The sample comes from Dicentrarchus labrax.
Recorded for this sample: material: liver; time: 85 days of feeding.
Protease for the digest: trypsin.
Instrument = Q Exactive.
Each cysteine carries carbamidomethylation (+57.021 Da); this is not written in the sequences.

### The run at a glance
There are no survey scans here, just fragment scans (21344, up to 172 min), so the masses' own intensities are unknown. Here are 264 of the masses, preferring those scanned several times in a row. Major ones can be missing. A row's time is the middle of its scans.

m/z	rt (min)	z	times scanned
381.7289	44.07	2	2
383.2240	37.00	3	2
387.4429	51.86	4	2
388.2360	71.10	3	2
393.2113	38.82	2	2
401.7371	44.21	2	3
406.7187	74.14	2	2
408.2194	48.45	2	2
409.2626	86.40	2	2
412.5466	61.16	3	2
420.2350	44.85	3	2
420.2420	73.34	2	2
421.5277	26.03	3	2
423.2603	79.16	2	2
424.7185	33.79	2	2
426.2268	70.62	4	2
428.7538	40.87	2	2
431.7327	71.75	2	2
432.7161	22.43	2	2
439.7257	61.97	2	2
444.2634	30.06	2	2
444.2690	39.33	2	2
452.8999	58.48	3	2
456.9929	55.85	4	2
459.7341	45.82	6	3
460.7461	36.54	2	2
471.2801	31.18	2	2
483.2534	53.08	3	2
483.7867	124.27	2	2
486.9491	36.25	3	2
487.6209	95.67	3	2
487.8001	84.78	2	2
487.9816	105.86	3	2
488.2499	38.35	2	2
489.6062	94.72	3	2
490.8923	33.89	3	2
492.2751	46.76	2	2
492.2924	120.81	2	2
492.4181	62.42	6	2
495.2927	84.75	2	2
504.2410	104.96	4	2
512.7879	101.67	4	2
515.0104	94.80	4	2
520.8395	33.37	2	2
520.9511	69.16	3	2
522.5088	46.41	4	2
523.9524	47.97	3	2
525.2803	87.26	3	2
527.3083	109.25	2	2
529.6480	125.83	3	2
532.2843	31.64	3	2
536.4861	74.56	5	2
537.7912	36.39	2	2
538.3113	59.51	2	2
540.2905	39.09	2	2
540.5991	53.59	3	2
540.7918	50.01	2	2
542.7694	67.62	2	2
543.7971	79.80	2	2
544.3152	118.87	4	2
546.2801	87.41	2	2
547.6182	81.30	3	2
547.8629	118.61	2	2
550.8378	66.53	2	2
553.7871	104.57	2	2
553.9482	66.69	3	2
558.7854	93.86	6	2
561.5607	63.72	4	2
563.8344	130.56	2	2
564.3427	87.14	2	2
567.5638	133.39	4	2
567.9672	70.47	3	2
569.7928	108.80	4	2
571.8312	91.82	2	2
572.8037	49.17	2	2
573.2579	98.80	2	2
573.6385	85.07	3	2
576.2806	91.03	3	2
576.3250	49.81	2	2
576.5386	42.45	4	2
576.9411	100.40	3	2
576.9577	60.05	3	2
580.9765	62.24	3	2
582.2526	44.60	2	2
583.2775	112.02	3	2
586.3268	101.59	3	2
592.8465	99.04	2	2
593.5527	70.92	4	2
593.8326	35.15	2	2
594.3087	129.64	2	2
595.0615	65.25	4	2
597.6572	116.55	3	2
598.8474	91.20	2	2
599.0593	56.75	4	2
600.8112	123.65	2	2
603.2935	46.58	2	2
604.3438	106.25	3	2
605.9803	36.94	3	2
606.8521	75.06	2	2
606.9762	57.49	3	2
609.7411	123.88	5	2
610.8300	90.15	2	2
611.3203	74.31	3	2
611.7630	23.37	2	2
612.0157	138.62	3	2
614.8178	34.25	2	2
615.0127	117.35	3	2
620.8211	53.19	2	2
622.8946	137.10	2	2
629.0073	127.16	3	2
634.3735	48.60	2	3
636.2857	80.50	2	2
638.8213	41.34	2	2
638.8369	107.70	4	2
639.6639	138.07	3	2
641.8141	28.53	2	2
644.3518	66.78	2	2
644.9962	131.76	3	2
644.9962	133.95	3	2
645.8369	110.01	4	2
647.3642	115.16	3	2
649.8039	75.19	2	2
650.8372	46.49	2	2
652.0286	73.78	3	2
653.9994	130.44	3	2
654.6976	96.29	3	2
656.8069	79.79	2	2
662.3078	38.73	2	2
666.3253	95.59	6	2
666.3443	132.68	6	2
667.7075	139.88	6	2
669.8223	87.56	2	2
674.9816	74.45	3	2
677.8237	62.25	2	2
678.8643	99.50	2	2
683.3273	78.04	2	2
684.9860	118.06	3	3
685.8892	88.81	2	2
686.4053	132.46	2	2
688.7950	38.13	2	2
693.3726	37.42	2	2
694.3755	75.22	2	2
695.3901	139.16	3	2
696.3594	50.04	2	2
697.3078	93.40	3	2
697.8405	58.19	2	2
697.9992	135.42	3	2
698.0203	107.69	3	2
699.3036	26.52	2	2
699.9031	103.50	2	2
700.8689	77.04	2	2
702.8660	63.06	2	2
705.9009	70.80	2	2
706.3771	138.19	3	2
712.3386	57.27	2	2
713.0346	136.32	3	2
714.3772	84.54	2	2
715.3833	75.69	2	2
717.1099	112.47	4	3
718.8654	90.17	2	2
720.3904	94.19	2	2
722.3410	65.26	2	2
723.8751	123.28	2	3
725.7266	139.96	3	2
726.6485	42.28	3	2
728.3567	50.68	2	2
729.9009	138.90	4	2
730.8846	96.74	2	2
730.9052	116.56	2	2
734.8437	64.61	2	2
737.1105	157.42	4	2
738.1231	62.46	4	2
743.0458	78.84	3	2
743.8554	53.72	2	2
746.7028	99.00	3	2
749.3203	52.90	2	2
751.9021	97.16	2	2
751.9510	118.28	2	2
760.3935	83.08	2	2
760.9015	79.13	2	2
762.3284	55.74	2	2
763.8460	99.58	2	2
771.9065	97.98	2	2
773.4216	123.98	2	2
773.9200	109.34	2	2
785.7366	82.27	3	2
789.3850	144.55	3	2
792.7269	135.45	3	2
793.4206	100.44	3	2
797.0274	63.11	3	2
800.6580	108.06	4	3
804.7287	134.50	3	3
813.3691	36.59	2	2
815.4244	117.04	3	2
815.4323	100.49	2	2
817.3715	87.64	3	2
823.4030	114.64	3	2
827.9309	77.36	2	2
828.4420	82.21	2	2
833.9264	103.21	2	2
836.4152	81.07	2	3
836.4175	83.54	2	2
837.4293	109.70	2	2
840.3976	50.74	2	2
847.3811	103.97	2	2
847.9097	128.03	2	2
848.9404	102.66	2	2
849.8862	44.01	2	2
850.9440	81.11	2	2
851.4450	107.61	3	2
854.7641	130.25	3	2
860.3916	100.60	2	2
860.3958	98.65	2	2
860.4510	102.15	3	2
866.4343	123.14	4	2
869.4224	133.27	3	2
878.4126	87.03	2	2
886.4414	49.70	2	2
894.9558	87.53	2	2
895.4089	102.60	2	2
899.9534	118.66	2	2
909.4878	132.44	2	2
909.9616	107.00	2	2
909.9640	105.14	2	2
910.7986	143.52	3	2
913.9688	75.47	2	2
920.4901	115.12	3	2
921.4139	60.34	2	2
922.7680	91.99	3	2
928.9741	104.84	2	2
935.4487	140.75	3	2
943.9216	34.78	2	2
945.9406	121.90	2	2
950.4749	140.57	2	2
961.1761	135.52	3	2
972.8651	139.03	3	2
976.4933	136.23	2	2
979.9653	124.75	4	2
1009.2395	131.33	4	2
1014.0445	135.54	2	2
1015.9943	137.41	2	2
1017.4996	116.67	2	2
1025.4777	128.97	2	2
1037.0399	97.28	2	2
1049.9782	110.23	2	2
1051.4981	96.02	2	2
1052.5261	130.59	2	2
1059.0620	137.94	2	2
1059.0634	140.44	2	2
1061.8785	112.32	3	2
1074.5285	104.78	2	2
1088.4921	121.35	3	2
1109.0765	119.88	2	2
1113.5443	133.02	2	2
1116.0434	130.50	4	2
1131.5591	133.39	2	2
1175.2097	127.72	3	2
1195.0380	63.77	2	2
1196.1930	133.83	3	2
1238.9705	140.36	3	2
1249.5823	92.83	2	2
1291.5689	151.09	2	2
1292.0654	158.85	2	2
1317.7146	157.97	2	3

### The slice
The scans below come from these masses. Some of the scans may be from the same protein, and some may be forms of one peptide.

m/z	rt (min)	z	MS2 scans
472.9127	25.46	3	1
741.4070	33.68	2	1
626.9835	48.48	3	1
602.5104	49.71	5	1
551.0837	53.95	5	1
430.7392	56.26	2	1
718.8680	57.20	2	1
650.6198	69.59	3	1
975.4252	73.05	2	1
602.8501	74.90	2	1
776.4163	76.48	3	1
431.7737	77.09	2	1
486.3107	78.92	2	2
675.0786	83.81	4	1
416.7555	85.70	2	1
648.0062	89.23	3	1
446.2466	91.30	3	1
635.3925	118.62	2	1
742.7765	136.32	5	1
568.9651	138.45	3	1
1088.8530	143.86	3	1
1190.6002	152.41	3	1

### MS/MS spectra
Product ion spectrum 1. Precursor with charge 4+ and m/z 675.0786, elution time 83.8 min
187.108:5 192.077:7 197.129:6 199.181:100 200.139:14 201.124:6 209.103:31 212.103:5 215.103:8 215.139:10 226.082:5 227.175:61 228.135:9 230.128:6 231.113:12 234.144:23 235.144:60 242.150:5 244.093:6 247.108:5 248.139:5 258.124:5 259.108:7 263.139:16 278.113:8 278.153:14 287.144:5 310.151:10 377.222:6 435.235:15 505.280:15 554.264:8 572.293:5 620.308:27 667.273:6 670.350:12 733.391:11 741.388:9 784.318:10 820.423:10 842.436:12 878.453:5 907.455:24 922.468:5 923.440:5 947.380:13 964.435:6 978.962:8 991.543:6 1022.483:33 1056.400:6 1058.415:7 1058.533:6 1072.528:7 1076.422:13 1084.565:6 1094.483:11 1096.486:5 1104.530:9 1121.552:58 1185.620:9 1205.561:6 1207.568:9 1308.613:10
Assigned peaks: y3+ +PYR (435.235) | y4+ +H (572.293) | y8+ (1094.483) | y9+ +L (1207.568) | y10+ +T (1308.613) | y15++ (923.440) | y18++ +GLQ (1072.528) | b2+ +YV (263.139) | b5+ +AGY (554.264) | y16-NH3++ (978.962) | a2+ (235.144)
Putative peptide: YVAGYGLQTGEIHTLMYNNHPYR - probable, 90%
Protein: Phosphatidylinositol glycan anchor biosynthesis, class T (pigt, A0A8C4P031)

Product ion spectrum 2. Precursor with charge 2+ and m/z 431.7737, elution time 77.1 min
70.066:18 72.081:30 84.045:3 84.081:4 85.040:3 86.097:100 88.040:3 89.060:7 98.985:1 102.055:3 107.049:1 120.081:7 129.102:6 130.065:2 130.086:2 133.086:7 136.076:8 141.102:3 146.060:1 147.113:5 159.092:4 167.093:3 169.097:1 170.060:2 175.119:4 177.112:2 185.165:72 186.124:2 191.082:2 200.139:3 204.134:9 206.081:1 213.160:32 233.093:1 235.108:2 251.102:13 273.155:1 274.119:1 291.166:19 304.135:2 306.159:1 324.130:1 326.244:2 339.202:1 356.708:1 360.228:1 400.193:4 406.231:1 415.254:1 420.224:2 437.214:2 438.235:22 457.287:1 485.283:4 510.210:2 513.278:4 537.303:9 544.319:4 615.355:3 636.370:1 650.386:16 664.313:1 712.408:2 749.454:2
Assigned peaks: y1+ +K (147.113) | y2+ +G (204.134) | y3+ +S (291.166) | y4+ +F (438.235) | y5+ +V (537.303) | y6+ +L (650.386) | y7+ +V (749.454) | b2+ +LV (213.160) | b3+ +L (326.244) | y1-H2O+ (129.102) | y1-NH3+ (130.086) | y2-H2O+ (186.124) | y3-H2O+ (273.155) | y4-H2O+ (420.224) | a2+ (185.165) | int. FS (235.108) | int. LVF (360.228) | Imm-V (72.081) | Imm-K-NH3 (84.081) | Imm-L/I (86.097) | Imm-F (120.081)
Putative peptide: LVLVFSGK - secure, 99%
Protein: Phosphomevalonate kinase (pmvk, A0A8P4K7H6)

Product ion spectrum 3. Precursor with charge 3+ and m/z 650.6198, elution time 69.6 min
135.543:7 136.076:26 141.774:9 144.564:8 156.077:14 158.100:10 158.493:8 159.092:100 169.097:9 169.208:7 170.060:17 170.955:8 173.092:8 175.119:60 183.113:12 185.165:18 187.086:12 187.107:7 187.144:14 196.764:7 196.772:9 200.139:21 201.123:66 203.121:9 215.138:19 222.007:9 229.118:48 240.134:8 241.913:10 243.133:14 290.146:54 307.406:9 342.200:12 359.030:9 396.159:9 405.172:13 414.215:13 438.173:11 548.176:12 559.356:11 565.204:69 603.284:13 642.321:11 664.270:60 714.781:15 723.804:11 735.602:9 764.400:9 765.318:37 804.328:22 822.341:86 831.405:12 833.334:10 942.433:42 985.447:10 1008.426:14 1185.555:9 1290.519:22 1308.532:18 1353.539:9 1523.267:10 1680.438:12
Assigned peaks: y1+ +R (175.119) | y2+ +D (290.146) | y3+ +D (405.172) | y4+ +C (565.204) | y5+ +V (664.270) | y6+ +T (765.318) | y7+ +G (822.341) | y8+ +W (1008.426) | y11+ +N(+0.98)GQ (1308.532) | b2+ +VE (229.118) | b3+ +L (342.200) | b5+ +YH (642.321) | b8+ +N(+0.98)GQ (942.433) | y4-NH3+ (548.176) | y7-H2O+ (804.328) | y11-H2O+ (1290.519) | y12-NH3++ (714.781) | a2+ (201.123) | int. EL-CO (215.138) | int. EL (243.133) | int. LYH (414.215) | int. HN(+0.98)GQ (438.173) | Imm-Y (136.076) | Imm-W (159.092)
Putative peptide: VELYHN(+0.98)GQWGTVCDDR - probable, 95%
Protein: Soluble scavenger receptor cysteine-rich domain-containing protein SSC5D (LOC127367859, A0A8C4EB76)

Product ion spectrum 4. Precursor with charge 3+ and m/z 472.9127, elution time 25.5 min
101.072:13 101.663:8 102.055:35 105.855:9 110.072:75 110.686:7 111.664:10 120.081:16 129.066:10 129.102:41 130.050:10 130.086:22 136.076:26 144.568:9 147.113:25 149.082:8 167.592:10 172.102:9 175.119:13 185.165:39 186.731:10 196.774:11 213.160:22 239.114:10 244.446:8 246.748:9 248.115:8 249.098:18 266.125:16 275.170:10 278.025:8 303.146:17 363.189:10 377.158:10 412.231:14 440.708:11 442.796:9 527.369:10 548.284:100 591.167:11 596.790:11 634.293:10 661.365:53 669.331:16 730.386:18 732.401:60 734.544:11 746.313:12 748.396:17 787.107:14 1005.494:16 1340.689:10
Assigned peaks: y1+ +K (147.113) | y2+ +Q (275.170) | y3+ +H (412.231) | y5+ +EQ (669.331) | b4+ (548.284) | b5+ +L (661.365) | b6+ +S (748.396) | b8+ +EQ (1005.494) | y1-H2O+ (129.102) | y1-NH3+ (130.086) | b2-NH3+ (303.146) | b6-H2O+ (730.386) | int. QH (266.125) | Imm-Q (101.072) | Imm-E (102.055) | Imm-H (110.072) | Imm-Y (136.076)
Putative peptide: YRLDLSEQHQK - secure, 99%
Protein: Signal transducer and activator of transcription (LOC127373061, A0A8P4KMN0)

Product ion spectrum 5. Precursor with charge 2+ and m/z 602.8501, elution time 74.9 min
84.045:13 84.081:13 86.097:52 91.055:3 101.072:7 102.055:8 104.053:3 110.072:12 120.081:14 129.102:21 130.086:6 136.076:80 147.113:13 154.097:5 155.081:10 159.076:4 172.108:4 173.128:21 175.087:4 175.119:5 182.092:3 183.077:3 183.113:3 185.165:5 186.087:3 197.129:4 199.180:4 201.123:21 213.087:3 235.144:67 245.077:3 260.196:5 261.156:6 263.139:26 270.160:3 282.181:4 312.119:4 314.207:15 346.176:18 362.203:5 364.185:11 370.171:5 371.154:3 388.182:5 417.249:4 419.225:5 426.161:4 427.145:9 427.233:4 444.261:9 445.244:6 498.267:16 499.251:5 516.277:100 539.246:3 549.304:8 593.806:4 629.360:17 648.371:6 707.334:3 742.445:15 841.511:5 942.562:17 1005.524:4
Assigned peaks: none made
Putative peptide: not identified

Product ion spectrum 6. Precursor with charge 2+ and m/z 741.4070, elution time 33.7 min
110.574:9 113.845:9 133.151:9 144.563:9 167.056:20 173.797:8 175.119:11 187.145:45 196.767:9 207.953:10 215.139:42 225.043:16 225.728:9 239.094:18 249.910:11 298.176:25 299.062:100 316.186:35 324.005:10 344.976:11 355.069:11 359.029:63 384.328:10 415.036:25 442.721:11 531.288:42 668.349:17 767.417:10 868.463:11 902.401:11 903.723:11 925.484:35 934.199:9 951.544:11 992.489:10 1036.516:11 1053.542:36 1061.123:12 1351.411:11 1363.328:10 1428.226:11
Assigned peaks: y1+ +R (175.119) | y5+ (531.288) | y6+ +H (668.349) | y7+ +V (767.417) | y8+ +T (868.463) | y9+ +G (925.484) | y10+ +Q (1053.542) | b2+ +TI (215.139) | b3+ +T (316.186) | y10-NH3+ (1036.516) | b3-H2O+ (298.176) | a2+ (187.145)
Putative peptide: TITIQGTVHPSATR - secure, 99%
Protein: Galectin (LOC127362363, A0A8C4DDN3)

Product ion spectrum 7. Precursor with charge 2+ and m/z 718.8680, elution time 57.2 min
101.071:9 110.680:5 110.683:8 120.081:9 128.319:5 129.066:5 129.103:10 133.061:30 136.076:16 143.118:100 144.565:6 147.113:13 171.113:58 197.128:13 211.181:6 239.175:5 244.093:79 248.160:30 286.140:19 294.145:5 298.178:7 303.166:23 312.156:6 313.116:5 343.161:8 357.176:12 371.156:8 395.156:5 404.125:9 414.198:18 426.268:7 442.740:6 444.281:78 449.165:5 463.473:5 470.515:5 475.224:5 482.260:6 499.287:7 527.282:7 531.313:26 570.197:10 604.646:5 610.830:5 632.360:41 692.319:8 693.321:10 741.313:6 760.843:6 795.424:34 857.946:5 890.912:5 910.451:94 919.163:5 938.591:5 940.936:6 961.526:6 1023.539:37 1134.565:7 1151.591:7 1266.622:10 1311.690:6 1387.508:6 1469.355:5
Assigned peaks: y1+ +K (147.113) | y2+ +T (248.160) | y4+ +PV (444.281) | y5+ +S (531.313) | y6+ +T (632.360) | y7+ +Y (795.424) | y8+ +D (910.451) | y9+ +I (1023.539) | y10+ +Q (1151.591) | y11+ +D (1266.622) | b2+ +AV (171.113) | b3+ +D (286.140) | b4+ +Q (414.198) | b5+ +I (527.282) | y1-H2O+ (129.103) | y4-H2O+ (426.268) | y10-NH3+ (1134.565) | a2+ (143.118) | a5+ (499.287) | int. PV (197.128) | int. DQ (244.093) | int. PVT (298.178) | int. VDQ (343.161) | int. DQI (357.176) | Imm-Q (101.071) | Imm-Y (136.076)
Putative peptide: AVDQIDYTSPVTK - secure, 99%
Protein: Pyridine nucleotide-disulfide oxidoreductase domain-containing protein 2 (pyroxd2, A0A8C4GTB2)

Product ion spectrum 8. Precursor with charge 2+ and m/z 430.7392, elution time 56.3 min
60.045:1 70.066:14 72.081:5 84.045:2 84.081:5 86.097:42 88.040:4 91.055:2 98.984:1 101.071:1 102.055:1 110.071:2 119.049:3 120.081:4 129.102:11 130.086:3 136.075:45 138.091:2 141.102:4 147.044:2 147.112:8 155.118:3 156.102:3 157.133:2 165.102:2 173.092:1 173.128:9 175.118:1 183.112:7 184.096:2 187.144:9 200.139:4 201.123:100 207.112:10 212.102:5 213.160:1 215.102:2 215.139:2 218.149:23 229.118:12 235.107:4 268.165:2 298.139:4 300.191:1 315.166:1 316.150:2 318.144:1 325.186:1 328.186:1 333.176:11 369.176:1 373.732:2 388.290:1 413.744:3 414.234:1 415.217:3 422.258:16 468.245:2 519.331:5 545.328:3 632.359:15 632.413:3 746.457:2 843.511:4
Assigned peaks: y1+ +K (147.112) | y2+ +A (218.149) | y3+ +D (333.176) | y5+ +IV (545.328) | y6+ +S (632.359) | b2+ +DL (229.118) | b3+ +S (316.150) | y1-H2O+ (129.102) | y1-NH3+ (130.086) | y2-H2O+ (200.139) | y3-H2O+ (315.166) | y4-H2O+ (414.234) | y4-NH3+ (415.217) | b3-H2O+ (298.139) | a1+ (88.040) | a2+ (201.123) | int. IV (213.160) | int. VD (215.102) | int. SIV (300.191) | int. IVD (328.186) | Imm-S (60.045) | Imm-V (72.081) | Imm-K-NH3 (84.081) | Imm-L/I (86.097)
Putative peptide: DLSIVDAK - secure, 98%
Protein: L-2-hydroxyglutarate dehydrogenase, mitochondrial (l2hgdh, A0A8C4IQ18)

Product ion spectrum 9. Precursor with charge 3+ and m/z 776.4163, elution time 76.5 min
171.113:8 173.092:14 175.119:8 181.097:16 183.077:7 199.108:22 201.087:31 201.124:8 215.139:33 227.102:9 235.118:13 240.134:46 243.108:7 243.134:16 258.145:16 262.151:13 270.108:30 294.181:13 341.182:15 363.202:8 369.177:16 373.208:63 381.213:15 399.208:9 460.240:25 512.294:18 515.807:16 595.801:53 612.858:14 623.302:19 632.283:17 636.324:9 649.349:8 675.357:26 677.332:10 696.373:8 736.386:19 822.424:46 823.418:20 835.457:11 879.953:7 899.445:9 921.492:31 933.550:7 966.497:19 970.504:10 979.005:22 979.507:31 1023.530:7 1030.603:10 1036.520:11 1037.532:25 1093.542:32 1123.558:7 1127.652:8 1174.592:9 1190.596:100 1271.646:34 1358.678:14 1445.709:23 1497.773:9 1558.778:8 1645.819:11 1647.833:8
Assigned peaks: y3+ +PEK (373.208) | y4+ +S (460.240) | y5+ +Y (623.302) | y6+ +I (736.386) | y7+ +V (835.457) | y8+ +M (966.497) | y9+ +A (1037.532) | y10+ +H (1174.592) | y11+ +P (1271.646) | y11++ (636.324) | y12+ +S (1358.678) | y13+ +S (1445.709) | y14+ +L (1558.778) | y15+ +S (1645.819) | y15++ (823.418) | y16++ +I (879.953) | y18++ +PT (979.005) | b2+ +LE (243.134) | y2-H2O+ (258.145) | y18-NH3++ (970.504) | a2+ (215.139) | int. PHAMVI (649.349) | y18++ M+1 (979.507)
Putative peptide: LEKPTISLSSPHAMVIYSPEK - secure, 99%
Protein: Soluble scavenger receptor cysteine-rich domain-containing protein SSC5D (LOC127367859, A0A8C4EB76)

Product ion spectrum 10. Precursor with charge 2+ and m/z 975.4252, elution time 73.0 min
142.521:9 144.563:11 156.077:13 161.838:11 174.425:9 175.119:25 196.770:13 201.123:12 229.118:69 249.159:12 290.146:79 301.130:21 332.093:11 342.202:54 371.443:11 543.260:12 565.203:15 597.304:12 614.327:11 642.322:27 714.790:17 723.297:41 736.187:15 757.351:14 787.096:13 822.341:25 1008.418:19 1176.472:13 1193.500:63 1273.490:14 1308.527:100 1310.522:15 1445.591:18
The same neutral mass as scan 3, in a different charge state, but 3 min later. Recurring here: that scan's b3+, b5+, y1+, y2+, y4+, y7+, y8+ and y11+.
Assigned peaks: y1+ +R (175.119) | y2+ +D (290.146) | y4+ +CD (565.203) | y7+ +GTV (822.341) | y8+ +W (1008.418) | y10+ +GQ (1193.500) | y11+ +N(+0.98) (1308.527) | y12+ +H (1445.591) | y12++ (723.297) | b2+ +VE (229.118) | b3+ +L (342.202) | b5+ +YH (642.322) | b6+ +N(+0.98) (757.351) | y10-NH3+ (1176.472) | y12-NH3++ (714.790) | a2+ (201.123) | a5+ (614.327) | int. YH (301.130) | int. ELYH (543.260)
Putative peptide: VELYHN(+0.98)GQWGTVCDDR - secure, 99%
Protein: Soluble scavenger receptor cysteine-rich domain-containing protein SSC5D (LOC127367859, A0A8C4EB76)

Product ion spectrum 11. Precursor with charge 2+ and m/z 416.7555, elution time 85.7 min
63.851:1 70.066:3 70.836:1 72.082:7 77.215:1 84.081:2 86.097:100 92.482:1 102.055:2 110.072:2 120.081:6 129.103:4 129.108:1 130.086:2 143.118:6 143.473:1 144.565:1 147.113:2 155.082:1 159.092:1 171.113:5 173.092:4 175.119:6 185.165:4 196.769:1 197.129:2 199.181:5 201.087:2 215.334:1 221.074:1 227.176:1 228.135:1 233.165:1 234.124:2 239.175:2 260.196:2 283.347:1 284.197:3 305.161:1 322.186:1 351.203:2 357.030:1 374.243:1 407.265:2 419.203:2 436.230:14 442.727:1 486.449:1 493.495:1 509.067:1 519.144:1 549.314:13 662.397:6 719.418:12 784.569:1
Assigned peaks: y1+ +R (175.119) | y2+ +F (322.186) | y3+ +N (436.230) | y4+ +I (549.314) | y5+ +L (662.397) | y6+ +G (719.418) | b2+ +LG (171.113) | b3+ +L (284.197) | y2-NH3+ (305.161) | y3-NH3+ (419.203) | a2+ (143.118) | int. LI-CO (199.181) | int. LI (227.176) | int. IN (228.135) | Imm-L/I (86.097) | Imm-F (120.081)
Putative peptide: LGLINFR - secure, 99%
Protein: Derlin (derl1, A0A8C4DK46)

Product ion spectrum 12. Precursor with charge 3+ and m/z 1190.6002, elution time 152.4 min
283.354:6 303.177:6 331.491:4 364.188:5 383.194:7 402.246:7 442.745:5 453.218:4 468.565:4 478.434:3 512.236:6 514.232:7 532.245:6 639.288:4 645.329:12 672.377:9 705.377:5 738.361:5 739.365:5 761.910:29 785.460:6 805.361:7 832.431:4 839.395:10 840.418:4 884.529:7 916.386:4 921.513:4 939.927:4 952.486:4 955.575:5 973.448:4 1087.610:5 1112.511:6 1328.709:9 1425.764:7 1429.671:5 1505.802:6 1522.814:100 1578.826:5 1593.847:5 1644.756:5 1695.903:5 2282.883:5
Assigned peaks: y2+ +QR (303.177) | y3+ +V (402.246) | y6+ +QAA (672.377) | y7+ +L (785.460) | y8+ +V (884.529) | y9+ +A (955.575) | y13+ (1328.709) | y14+ +P (1425.764) | y15+ +P (1522.814) | y15++ (761.910) | y16+ +A (1593.847) | b5+ (532.245) | b6+ +L (645.329) | b7+ +C (805.361) | b9+ +PA (973.448) | b13+ (1429.671) | y15-NH3+ (1505.802) | b5-H2O+ (514.232) | int. PAVD (383.194) | int. PAVDE (512.236)
Putative peptide: TMLDALCPAVDELMTLTTAPPGGQMAVLQAAVQR - probable, 90%
Protein: Triokinase/FMN cyclase (tkfc, A0A8P4K830)

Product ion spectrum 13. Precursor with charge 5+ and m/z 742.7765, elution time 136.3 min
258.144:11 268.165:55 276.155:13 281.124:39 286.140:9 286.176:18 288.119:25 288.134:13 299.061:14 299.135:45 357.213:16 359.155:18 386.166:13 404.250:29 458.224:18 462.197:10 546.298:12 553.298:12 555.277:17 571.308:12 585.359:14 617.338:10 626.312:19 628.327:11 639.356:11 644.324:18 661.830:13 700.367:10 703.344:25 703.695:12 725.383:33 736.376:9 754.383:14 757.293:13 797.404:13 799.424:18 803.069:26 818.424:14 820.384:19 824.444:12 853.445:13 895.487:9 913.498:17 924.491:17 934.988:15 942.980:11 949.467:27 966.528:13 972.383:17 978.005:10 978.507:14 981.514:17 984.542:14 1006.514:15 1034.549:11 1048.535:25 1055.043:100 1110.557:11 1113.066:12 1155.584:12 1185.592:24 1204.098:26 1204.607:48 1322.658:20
Assigned peaks: y2+ +EK (276.155) | y3+ +K (404.250) | y7+ (818.424) | y8+ +M (949.467) | y9+ +V (1048.535) | y10+ +H (1185.592) | y11+ +H (1322.658) | y11++ (661.830) | y14++ +VLL (824.444) | y17++ +SGY (978.005) | y18++ +G (1006.514) | y19++ +P (1055.043) | y19+++ (703.695) | y21++ +SN (1155.584) | y22++ +P (1204.098) | y22+++ (803.069) | b3+ +ATL (286.176) | b4+ +A (357.213) | b7+ +TDA (644.324) | b10+ +VIG (913.498) | b11+ +A (984.542) | y2-H2O+ (258.144) | b3-H2O+ (268.165) | b6-H2O+ (555.277) | b7-H2O+ (626.312) | b8-H2O+ (725.383) | b10-H2O+ (895.487) | b11-H2O+ (966.528) | int. PSN-H2O (281.124) | int. DAV (286.140) | int. ATD (288.119) | int. PSN (299.135) | int. ATDA (359.155) | int. SPSN (386.166) | int. PGSGY (462.197) | y17++ M+1 (978.507) | y22++ M+1 (1204.607)
Putative peptide: ATLATDAVIGAMTSPSNPGSGYVLLHHVMGELDKEK - secure, 99%
Protein: Pyridine nucleotide-disulfide oxidoreductase domain-containing protein 2 (pyroxd2, A0A8C4GTB2)

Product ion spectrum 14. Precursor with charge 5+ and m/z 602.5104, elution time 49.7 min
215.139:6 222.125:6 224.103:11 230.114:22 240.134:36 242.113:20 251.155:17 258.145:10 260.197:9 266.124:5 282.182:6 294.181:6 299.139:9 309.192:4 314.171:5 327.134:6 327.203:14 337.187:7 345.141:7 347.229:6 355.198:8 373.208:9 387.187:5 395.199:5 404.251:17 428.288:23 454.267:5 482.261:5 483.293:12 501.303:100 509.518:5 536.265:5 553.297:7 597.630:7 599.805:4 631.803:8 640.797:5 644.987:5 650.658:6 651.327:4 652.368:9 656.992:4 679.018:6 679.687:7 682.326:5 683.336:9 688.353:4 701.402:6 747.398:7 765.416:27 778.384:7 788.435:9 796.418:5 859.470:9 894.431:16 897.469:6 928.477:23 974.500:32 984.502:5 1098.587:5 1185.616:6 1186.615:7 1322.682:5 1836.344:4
Assigned peaks: y2+ +LK (260.197) | y3+ +S (347.229) | y4+ +G (404.251) | y5+ +P (501.303) | y5++ (251.155) | y7+ +YT (765.416) | y8+ +Y (928.477) | y10+ +GI (1098.587) | y11+ +S (1185.616) | y12+ +H (1322.682) | b2+ +EK (258.145) | b3+ +E (387.187) | y5-H2O+ (483.293) | y7-H2O+ (747.398) | b2-H2O+ (240.134) | b4-H2O+ (482.261) | b5-H2O+ (553.297) | b6-H2O+ (652.368) | b11-H2O++ (599.805) | b15-H2O++ (778.384) | int. PGS-H2O (224.103) | int. PGS (242.113) | int. HQ (266.124) | int. YY-CO (299.139) | int. ELA (314.171) | int. YY (327.134) | int. PGSL (355.198) | y11+ M+1 (1186.615)
Putative peptide: EKELAVHQSGHNSGVIHSGIYYTPGSLK - probable, 90%
Protein: L-2-hydroxyglutarate dehydrogenase, mitochondrial (l2hgdh, A0A8C4IQ18)

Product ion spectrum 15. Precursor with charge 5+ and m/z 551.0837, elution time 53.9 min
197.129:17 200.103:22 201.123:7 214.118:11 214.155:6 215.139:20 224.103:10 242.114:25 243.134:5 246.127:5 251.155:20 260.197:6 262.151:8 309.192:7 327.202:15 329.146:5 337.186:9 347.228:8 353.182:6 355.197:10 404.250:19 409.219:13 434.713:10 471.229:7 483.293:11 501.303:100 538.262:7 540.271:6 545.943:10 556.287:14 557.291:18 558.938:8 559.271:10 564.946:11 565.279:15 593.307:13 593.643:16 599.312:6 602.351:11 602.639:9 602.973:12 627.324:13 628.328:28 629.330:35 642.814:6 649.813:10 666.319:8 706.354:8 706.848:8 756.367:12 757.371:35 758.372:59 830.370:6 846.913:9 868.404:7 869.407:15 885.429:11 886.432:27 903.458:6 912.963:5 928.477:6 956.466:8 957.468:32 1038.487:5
Relative to scan 14, this peptide measures about 257.13 Da lighter. Recurring here: that scan's y2+, y3+, y4+, y5+, y5++ and y8+.
Assigned peaks: y2+ +LK (260.197) | y3+ +S (347.228) | y4+ +G (404.250) | y5+ +P (501.303) | y5++ (251.155) | y6+ +T (602.351) | y8+ +YY (928.477) | y11++ +SGI (593.307) | b2+ +EL (243.134) | y5-H2O+ (483.293) | b9-H2O++ (471.229) | b13-H2O++ (649.813) | b14-H2O++ (706.354) | b14-NH3++ (706.848) | b17-H2O++ (846.913) | b18-H2O++ (903.458) | a2+ (215.139) | int. PGS-H2O (224.103) | int. PGS (242.114) | int. PGSL (355.197)
Putative peptide: ELAVHQSGHNSGVIHSGIYYTPGSLK - probable, 90%
Protein: L-2-hydroxyglutarate dehydrogenase, mitochondrial (l2hgdh, A0A8C4IQ18)

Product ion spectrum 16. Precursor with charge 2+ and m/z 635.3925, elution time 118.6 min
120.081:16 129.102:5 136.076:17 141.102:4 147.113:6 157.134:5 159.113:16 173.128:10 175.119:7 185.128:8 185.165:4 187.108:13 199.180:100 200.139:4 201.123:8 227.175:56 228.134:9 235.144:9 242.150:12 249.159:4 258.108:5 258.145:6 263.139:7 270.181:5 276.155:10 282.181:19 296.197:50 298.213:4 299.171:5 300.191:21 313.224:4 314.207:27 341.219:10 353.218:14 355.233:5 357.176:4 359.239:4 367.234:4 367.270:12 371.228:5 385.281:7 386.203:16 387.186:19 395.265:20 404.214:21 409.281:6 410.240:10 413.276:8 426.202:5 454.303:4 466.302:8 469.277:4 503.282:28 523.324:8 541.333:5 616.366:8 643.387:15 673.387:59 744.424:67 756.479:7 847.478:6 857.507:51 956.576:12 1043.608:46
Assigned peaks: y1+ +K (147.113) | y2+ +E (276.155) | y3+ +Q (404.214) | y4+ +V (503.282) | y5+ +L (616.366) | y6+ +G (673.387) | y7+ +A (744.424) | y8+ +L (857.507) | y9+ +V (956.576) | y10+ +S (1043.608) | b2+ +LL (227.175) | b3+ +S (314.207) | b4+ +V (413.276) | y1-H2O+ (129.102) | y2-H2O+ (258.145) | y3-H2O+ (386.203) | y3-NH3+ (387.186) | b3-H2O+ (296.197) | b4-H2O+ (395.265) | a2+ (199.180) | a4+ (385.281) | int. LA-CO (157.134) | int. SV-CO (159.113) | int. LS-CO (173.128) | int. LA (185.128) | int. SV (187.108) | int. VQ-CO (200.139) | int. LS (201.123) | int. VQ (228.134) | int. LAG (242.150) | int. QE (258.108) | int. GLV (270.181) | int. LSV-H2O (282.181) | int. LSV (300.191) | int. LVQ (341.219) | int. LAGL (355.233) | int. VQE (357.176) | int. SVLA (371.228)
Putative peptide: LLSVLAGLVQEK - secure, 99%
Protein: Triokinase/FMN cyclase (tkfc, A0A8P4K830)
Likely co-fragmented peptide: YVYITGCDSGFGNLLAR (3+), giving y1+ (175.119) | b2+ (263.139) | y3+ (359.239) | b3+ (426.202) | y6+ (643.387) | y8+ (847.478)

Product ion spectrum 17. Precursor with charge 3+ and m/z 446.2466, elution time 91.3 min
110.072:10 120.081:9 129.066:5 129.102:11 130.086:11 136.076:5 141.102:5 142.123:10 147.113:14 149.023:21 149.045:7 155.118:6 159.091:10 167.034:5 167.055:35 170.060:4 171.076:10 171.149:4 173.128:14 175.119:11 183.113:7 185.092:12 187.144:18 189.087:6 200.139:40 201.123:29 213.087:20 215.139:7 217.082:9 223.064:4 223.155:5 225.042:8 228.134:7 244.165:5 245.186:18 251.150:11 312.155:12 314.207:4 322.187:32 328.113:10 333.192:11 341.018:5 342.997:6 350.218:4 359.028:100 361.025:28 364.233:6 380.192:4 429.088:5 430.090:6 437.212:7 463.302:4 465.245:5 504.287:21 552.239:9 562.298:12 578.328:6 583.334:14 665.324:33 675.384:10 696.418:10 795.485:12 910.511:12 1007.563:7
Assigned peaks: y1+ +K (147.113) | y2+ +W (333.192) | y4+ +HI (583.334) | y5+ +L (696.418) | y6+ +V (795.485) | y7+ +D (910.511) | y8+ +P (1007.563) | y8++ (504.287) | b2+ +IT (215.139) | y1-H2O+ (129.102) | y1-NH3+ (130.086) | b3-H2O+ (312.155) | a2+ (187.144) | int. DPD (328.113) | int. VLH (350.218) | int. LHI (364.233) | int. VLHI (463.302) | int. DVLH (465.245) | int. PDVLH (562.298) | int. PDVLHI (675.384) | Imm-H (110.072) | Imm-W (159.091)
Putative peptide: ITDPDVLHIWK - secure, 99%
Protein: Plexin-C1 (A0A8P4G9A5)

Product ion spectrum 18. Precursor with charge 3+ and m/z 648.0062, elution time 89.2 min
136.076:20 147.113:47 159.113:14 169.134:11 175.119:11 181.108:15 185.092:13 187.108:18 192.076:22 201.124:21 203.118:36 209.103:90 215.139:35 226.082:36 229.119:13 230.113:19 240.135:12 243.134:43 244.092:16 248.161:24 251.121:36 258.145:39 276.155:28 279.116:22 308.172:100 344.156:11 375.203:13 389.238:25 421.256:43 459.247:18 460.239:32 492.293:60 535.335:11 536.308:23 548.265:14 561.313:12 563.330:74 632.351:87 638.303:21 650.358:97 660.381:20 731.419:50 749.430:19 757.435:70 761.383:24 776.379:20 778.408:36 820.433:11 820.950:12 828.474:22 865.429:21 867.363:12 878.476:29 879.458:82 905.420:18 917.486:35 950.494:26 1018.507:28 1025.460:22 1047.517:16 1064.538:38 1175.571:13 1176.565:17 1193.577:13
Assigned peaks: y1+ +K (147.113) | y2+ +E (276.155) | y3+ +L (389.238) | y4+ +F (536.308) | y6+ +QN (778.408) | y7+ +T (879.458) | y8+ +A (950.494) | y9+ +N (1064.538) | y10+ +E (1193.577) | y14++ (761.383) | b2+ +AH (209.103) | b3+ +V (308.172) | b4+ +L (421.256) | b5+ +A (492.293) | b6+ +A (563.330) | b7+ +S (650.358) | b8+ +V (749.430) | b9+ +E (878.476) | y2-H2O+ (258.145) | y9-NH3+ (1047.517) | y10-H2O+ (1175.571) | b7-H2O+ (632.351) | b8-H2O+ (731.419) | a2+ (181.108) | a6+ (535.335) | int. SV-CO (159.113) | int. SV (187.108) | int. VE-CO (201.124) | int. LE-CO (215.139) | int. EN-H2O (226.082) | int. VE (229.119) | int. TQ (230.113) | int. LE (243.134) | int. EN (244.092) | int. TQN (344.156) | int. NFL (375.203) | y10-H2O+ M+1 (1176.565)
Putative peptide: AHVLAASVENATQNFLEK - secure, 98%
Protein: Catenin alpha-1 (A0A8C4HTJ5)

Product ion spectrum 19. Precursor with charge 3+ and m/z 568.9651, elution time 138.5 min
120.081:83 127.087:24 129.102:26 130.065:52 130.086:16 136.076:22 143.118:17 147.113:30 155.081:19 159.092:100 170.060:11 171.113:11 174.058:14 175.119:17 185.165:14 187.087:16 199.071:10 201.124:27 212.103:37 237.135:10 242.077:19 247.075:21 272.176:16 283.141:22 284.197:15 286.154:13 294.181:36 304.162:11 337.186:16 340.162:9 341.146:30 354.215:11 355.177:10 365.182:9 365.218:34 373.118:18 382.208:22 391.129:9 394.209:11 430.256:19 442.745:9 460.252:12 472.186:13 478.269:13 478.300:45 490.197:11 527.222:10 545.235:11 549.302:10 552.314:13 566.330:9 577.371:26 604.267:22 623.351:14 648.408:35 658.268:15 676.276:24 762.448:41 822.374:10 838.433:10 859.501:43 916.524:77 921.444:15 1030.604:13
Assigned peaks: y1+ +K (147.113) | y2+ +F (294.181) | y3+ +A (365.218) | y4+ +L (478.300) | y5+ +V (577.371) | y6+ +A (648.408) | y7+ +N (762.448) | y8+ +P (859.501) | y8++ (430.256) | y9+ +G (916.524) | b2+ +MD (247.075) | b4+ +GS (391.129) | b5+ +V (490.197) | b6+ +W (676.276) | y1-H2O+ (129.102) | y1-NH3+ (130.086) | b4-H2O+ (373.118) | b5-H2O+ (472.186) | b6-H2O+ (658.268) | int. GP-CO (127.087) | int. LG-CO (143.118) | int. GP (155.081) | int. LG (171.113) | int. PN (212.103) | int. PNA (283.141) | int. AVL (284.197) | int. VW (286.154) | int. GPNA (340.162) | int. LGPN (382.208) | int. PNAVLA (566.330) | Imm-F (120.081) | Imm-W (159.092)
Putative peptide: MDGSVWLGPNAVLAFK - secure, 99%
Protein: L-2-hydroxyglutarate dehydrogenase, mitochondrial (l2hgdh, A0A8C4IQ18)

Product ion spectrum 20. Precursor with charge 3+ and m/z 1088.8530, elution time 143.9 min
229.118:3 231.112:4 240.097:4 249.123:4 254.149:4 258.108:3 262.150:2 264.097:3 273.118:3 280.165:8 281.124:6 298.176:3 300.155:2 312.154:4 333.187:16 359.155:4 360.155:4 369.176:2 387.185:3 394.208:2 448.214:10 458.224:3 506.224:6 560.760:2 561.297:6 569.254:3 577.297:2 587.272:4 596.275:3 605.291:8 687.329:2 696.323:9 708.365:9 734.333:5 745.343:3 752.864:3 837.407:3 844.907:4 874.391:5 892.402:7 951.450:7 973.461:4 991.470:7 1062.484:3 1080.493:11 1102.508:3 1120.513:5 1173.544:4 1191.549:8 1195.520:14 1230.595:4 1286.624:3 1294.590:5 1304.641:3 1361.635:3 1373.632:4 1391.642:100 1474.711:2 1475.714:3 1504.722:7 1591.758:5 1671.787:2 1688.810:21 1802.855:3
Assigned peaks: y2+ +SR (262.150) | y3+ +A (333.187) | y4+ +D (448.214) | y5+ +I (561.297) | y6+ +F (708.365) | y7+ +E (837.407) | y8+ +N (951.450) | y9+ +E (1080.493) | y10+ +D (1195.520) | y11+ +V (1294.590) | y12++ +P (696.323) | y13+ +L (1504.722) | y13++ (752.864) | y14+ +S (1591.758) | y15+ +P (1688.810) | y15++ (844.907) | y16+ +N (1802.855) | b2+ +FT (249.123) | b4+ +EQ (506.224) | b5+ +V (605.291) | b6+ +E (734.333) | b8+ +SA (892.402) | b9+ +V (991.470) | b10+ +E (1120.513) | b11+ +A (1191.549) | b12+ +L (1304.641) | y9-H2O+ (1062.484) | y15-NH3+ (1671.787) | b2-H2O+ (231.112) | b3-H2O+ (360.155) | b8-H2O+ (874.391) | b9-H2O+ (973.461) | b10-H2O+ (1102.508) | b11-H2O+ (1173.544) | b12-H2O+ (1286.624) | a5+ (577.297) | int. VE (229.118) | int. EQ-H2O (240.097) | int. EQ (258.108) | int. SAN (273.118) | int. PSL-H2O (280.165) | int. PSL (298.176) | int. AVE (300.155) | int. PVD (312.154) | int. TEQ (359.155) | int. VESA (387.185) | int. TEQV (458.224)
Putative peptide: FTEQVESAVEALSANPSLPVDENEFIDASR - secure, 99%
Protein: Catenin alpha-1 (A0A8C4HTJ5)

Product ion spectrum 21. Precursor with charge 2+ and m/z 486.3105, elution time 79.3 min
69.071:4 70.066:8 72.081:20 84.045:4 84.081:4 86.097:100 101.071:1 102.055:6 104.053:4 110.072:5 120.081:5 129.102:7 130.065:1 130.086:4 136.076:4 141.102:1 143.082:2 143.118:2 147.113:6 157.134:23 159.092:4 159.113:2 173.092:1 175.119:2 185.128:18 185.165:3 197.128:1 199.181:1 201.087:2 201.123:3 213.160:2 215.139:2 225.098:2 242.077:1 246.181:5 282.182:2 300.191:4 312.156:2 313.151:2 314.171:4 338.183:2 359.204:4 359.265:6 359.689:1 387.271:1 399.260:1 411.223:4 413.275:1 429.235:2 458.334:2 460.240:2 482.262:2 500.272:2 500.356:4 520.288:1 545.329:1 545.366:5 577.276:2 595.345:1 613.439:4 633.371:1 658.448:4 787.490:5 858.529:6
Assigned peaks: y1+ +K (147.113) | y2+ +V (246.181) | y3+ +L (359.265) | y4+ +V (458.334) | y5+ +S (545.366) | y6+ +L (658.448) | y7+ +E (787.490) | y8+ +A (858.529) | b2+ +IA (185.128) | b3+ +E (314.171) | y1-H2O+ (129.102) | y1-NH3+ (130.086) | b6-H2O+ (595.345) | a2+ (157.134) | int. AE-CO (173.092) | int. VL-CO (185.165) | int. AE (201.087) | int. LS (201.123) | int. VL (213.160) | int. LSV-H2O (282.182) | int. LSV (300.191) | int. SVLV (399.260) | int. LSVL (413.275) | int. ELSV (429.235) | Imm-V (72.081) | Imm-E-H2O (84.045) | Imm-K-NH3 (84.081) | Imm-L/I (86.097) | Imm-E (102.055)
Putative peptide: IAELSVLVK - secure, 99%
Protein: Soluble scavenger receptor cysteine-rich domain-containing protein SSC5D (LOC127367859, A0A8C4EB76)

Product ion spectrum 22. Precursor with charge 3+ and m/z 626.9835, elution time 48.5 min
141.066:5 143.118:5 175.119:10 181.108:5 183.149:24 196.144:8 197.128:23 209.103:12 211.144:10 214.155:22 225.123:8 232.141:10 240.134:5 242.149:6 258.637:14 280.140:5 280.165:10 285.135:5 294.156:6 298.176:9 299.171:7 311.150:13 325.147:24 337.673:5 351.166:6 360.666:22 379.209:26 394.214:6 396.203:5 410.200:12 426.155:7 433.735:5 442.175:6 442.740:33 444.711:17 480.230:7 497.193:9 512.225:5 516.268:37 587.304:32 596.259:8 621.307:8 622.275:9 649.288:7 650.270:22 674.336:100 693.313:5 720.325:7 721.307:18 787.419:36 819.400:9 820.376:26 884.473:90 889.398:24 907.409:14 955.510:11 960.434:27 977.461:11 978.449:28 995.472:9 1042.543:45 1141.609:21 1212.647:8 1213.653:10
Assigned peaks: y1+ +R (175.119) | y2+ +G (232.141) | y3+ +F (379.209) | y4+ +H (516.268) | y4++ (258.637) | y5+ +A (587.304) | y5++ (294.156) | y6+ +S (674.336) | y6++ (337.673) | y7+ +L (787.419) | y7++ (394.214) | y8+ +P (884.473) | y8++ (442.740) | y9+ +A (955.510) | y10+ +S (1042.543) | y11+ +V (1141.609) | y12+ +A (1212.647) | y16++ (819.400) | b2+ +QL (242.149) | b3+ +G (299.171) | b10+ (995.472) | y8-H2O++ (433.735) | b2-NH3+ (225.123) | b4-NH3+ (442.175) | b5-H2O+ (512.225) | b6-H2O+ (649.288) | b6-NH3+ (650.270) | b6-H2O++ (325.147) | b7-H2O+ (720.325) | b7-NH3+ (721.307) | b7-H2O++ (360.666) | b8-NH3+ (820.376) | b8-H2O++ (410.200) | b9-NH3+ (907.409) | b10-H2O+ (977.461) | b10-NH3+ (978.449) | a2+ (214.155) | prec-NH3+++ (621.307) | int. AH-CO (181.108) | int. PL-CO (183.149) | int. AH (209.103) | int. PL (211.144) | int. AHA (280.140) | int. PLS-H2O (280.165) | int. HF (285.135) | int. PLS (298.176) | int. GCAH (426.155) | y12+ M+1 (1213.653)
Putative peptide: QLGCAHAVSAPLSAHFGR - secure, 99%
Protein: Soluble scavenger receptor cysteine-rich domain-containing protein SSC5D (LOC127367859, A0A8C4EB76)

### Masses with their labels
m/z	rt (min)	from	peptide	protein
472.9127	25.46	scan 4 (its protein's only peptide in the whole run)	YRLDLSEQHQK	Signal transducer and activator of transcription (A0A8P4KMN0) (rests on one peptide)
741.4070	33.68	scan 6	TITIQGTVHPSATR	Galectin (A0A8C4DDN3)
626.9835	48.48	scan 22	QLGCAHAVSAPLSAHFGR	Soluble scavenger receptor cysteine-rich domain-containing protein SSC5D (A0A8C4EB76)
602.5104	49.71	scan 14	EKELAVHQSGHNSGVIHSGIYYTPGSLK	l2hgdh
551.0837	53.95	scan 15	ELAVHQSGHNSGVIHSGIYYTPGSLK	l2hgdh
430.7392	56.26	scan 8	DLSIVDAK	l2hgdh
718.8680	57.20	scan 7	AVDQIDYTSPVTK	pyroxd2
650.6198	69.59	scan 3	VELYHN(+0.98)GQWGTVCDDR	Soluble scavenger receptor cysteine-rich domain-containing protein SSC5D (A0A8C4EB76)
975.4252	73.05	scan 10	VELYHN(+0.98)GQWGTVCDDR	Soluble scavenger receptor cysteine-rich domain-containing protein SSC5D (A0A8C4EB76)
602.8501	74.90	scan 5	no label	-
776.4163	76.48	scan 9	LEKPTISLSSPHAMVIYSPEK	Soluble scavenger receptor cysteine-rich domain-containing protein SSC5D (A0A8C4EB76)
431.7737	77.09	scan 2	LVLVFSGK	pmvk
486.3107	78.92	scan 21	IAELSVLVK	Soluble scavenger receptor cysteine-rich domain-containing protein SSC5D (A0A8C4EB76)
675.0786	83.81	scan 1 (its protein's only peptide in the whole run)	YVAGYGLQTGEIHTLMYNNHPYR	pigt (rests on one peptide)
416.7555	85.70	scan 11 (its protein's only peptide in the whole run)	LGLINFR	derl1 (rests on one peptide)
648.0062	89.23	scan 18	AHVLAASVENATQNFLEK	Catenin alpha-1 (A0A8C4HTJ5)
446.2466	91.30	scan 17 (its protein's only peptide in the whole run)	ITDPDVLHIWK	Plexin-C1 (A0A8P4G9A5) (rests on one peptide)
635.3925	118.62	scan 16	LLSVLAGLVQEK	tkfc
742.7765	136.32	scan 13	ATLATDAVIGAMTSPSNPGSGYVLLHHVMGELDKEK	pyroxd2
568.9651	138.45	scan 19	MDGSVWLGPNAVLAFK	l2hgdh
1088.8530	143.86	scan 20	FTEQVESAVEALSANPSLPVDENEFIDASR	Catenin alpha-1 (A0A8C4HTJ5)
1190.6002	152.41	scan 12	TMLDALCPAVDELMTLTTAPPGGQMAVLQAAVQR	tkfc

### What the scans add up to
- Scans 3, 9, 10, 21 and 22: 4 peptides of Soluble scavenger receptor cysteine-rich domain-containing protein SSC5D (LOC127367859, A0A8C4EB76). These scans cover residues 250-265, 884-901 and 1037-1066 of its 1270 residues.
- Scans 7 and 13: 2 peptides of Pyridine nucleotide-disulfide oxidoreductase domain-containing protein 2 (pyroxd2, A0A8C4GTB2). These scans cover residues 241-276 and 363-375 of its 578 residues.
- Scans 8, 14, 15 and 19: 4 peptides of L-2-hydroxyglutarate dehydrogenase, mitochondrial (l2hgdh, A0A8C4IQ18). These scans cover residues 95-122, 176-183 and 332-347 of its 476 residues.
- Scans 12 and 16: 2 peptides of Triokinase/FMN cyclase (tkfc, A0A8P4K830). These scans cover residues 432-443 and 496-529 of its 580 residues.
- Scans 18 and 20: 2 peptides of Catenin alpha-1 (A0A8C4HTJ5). These scans cover residues 70-87 and 599-628 of its 919 residues.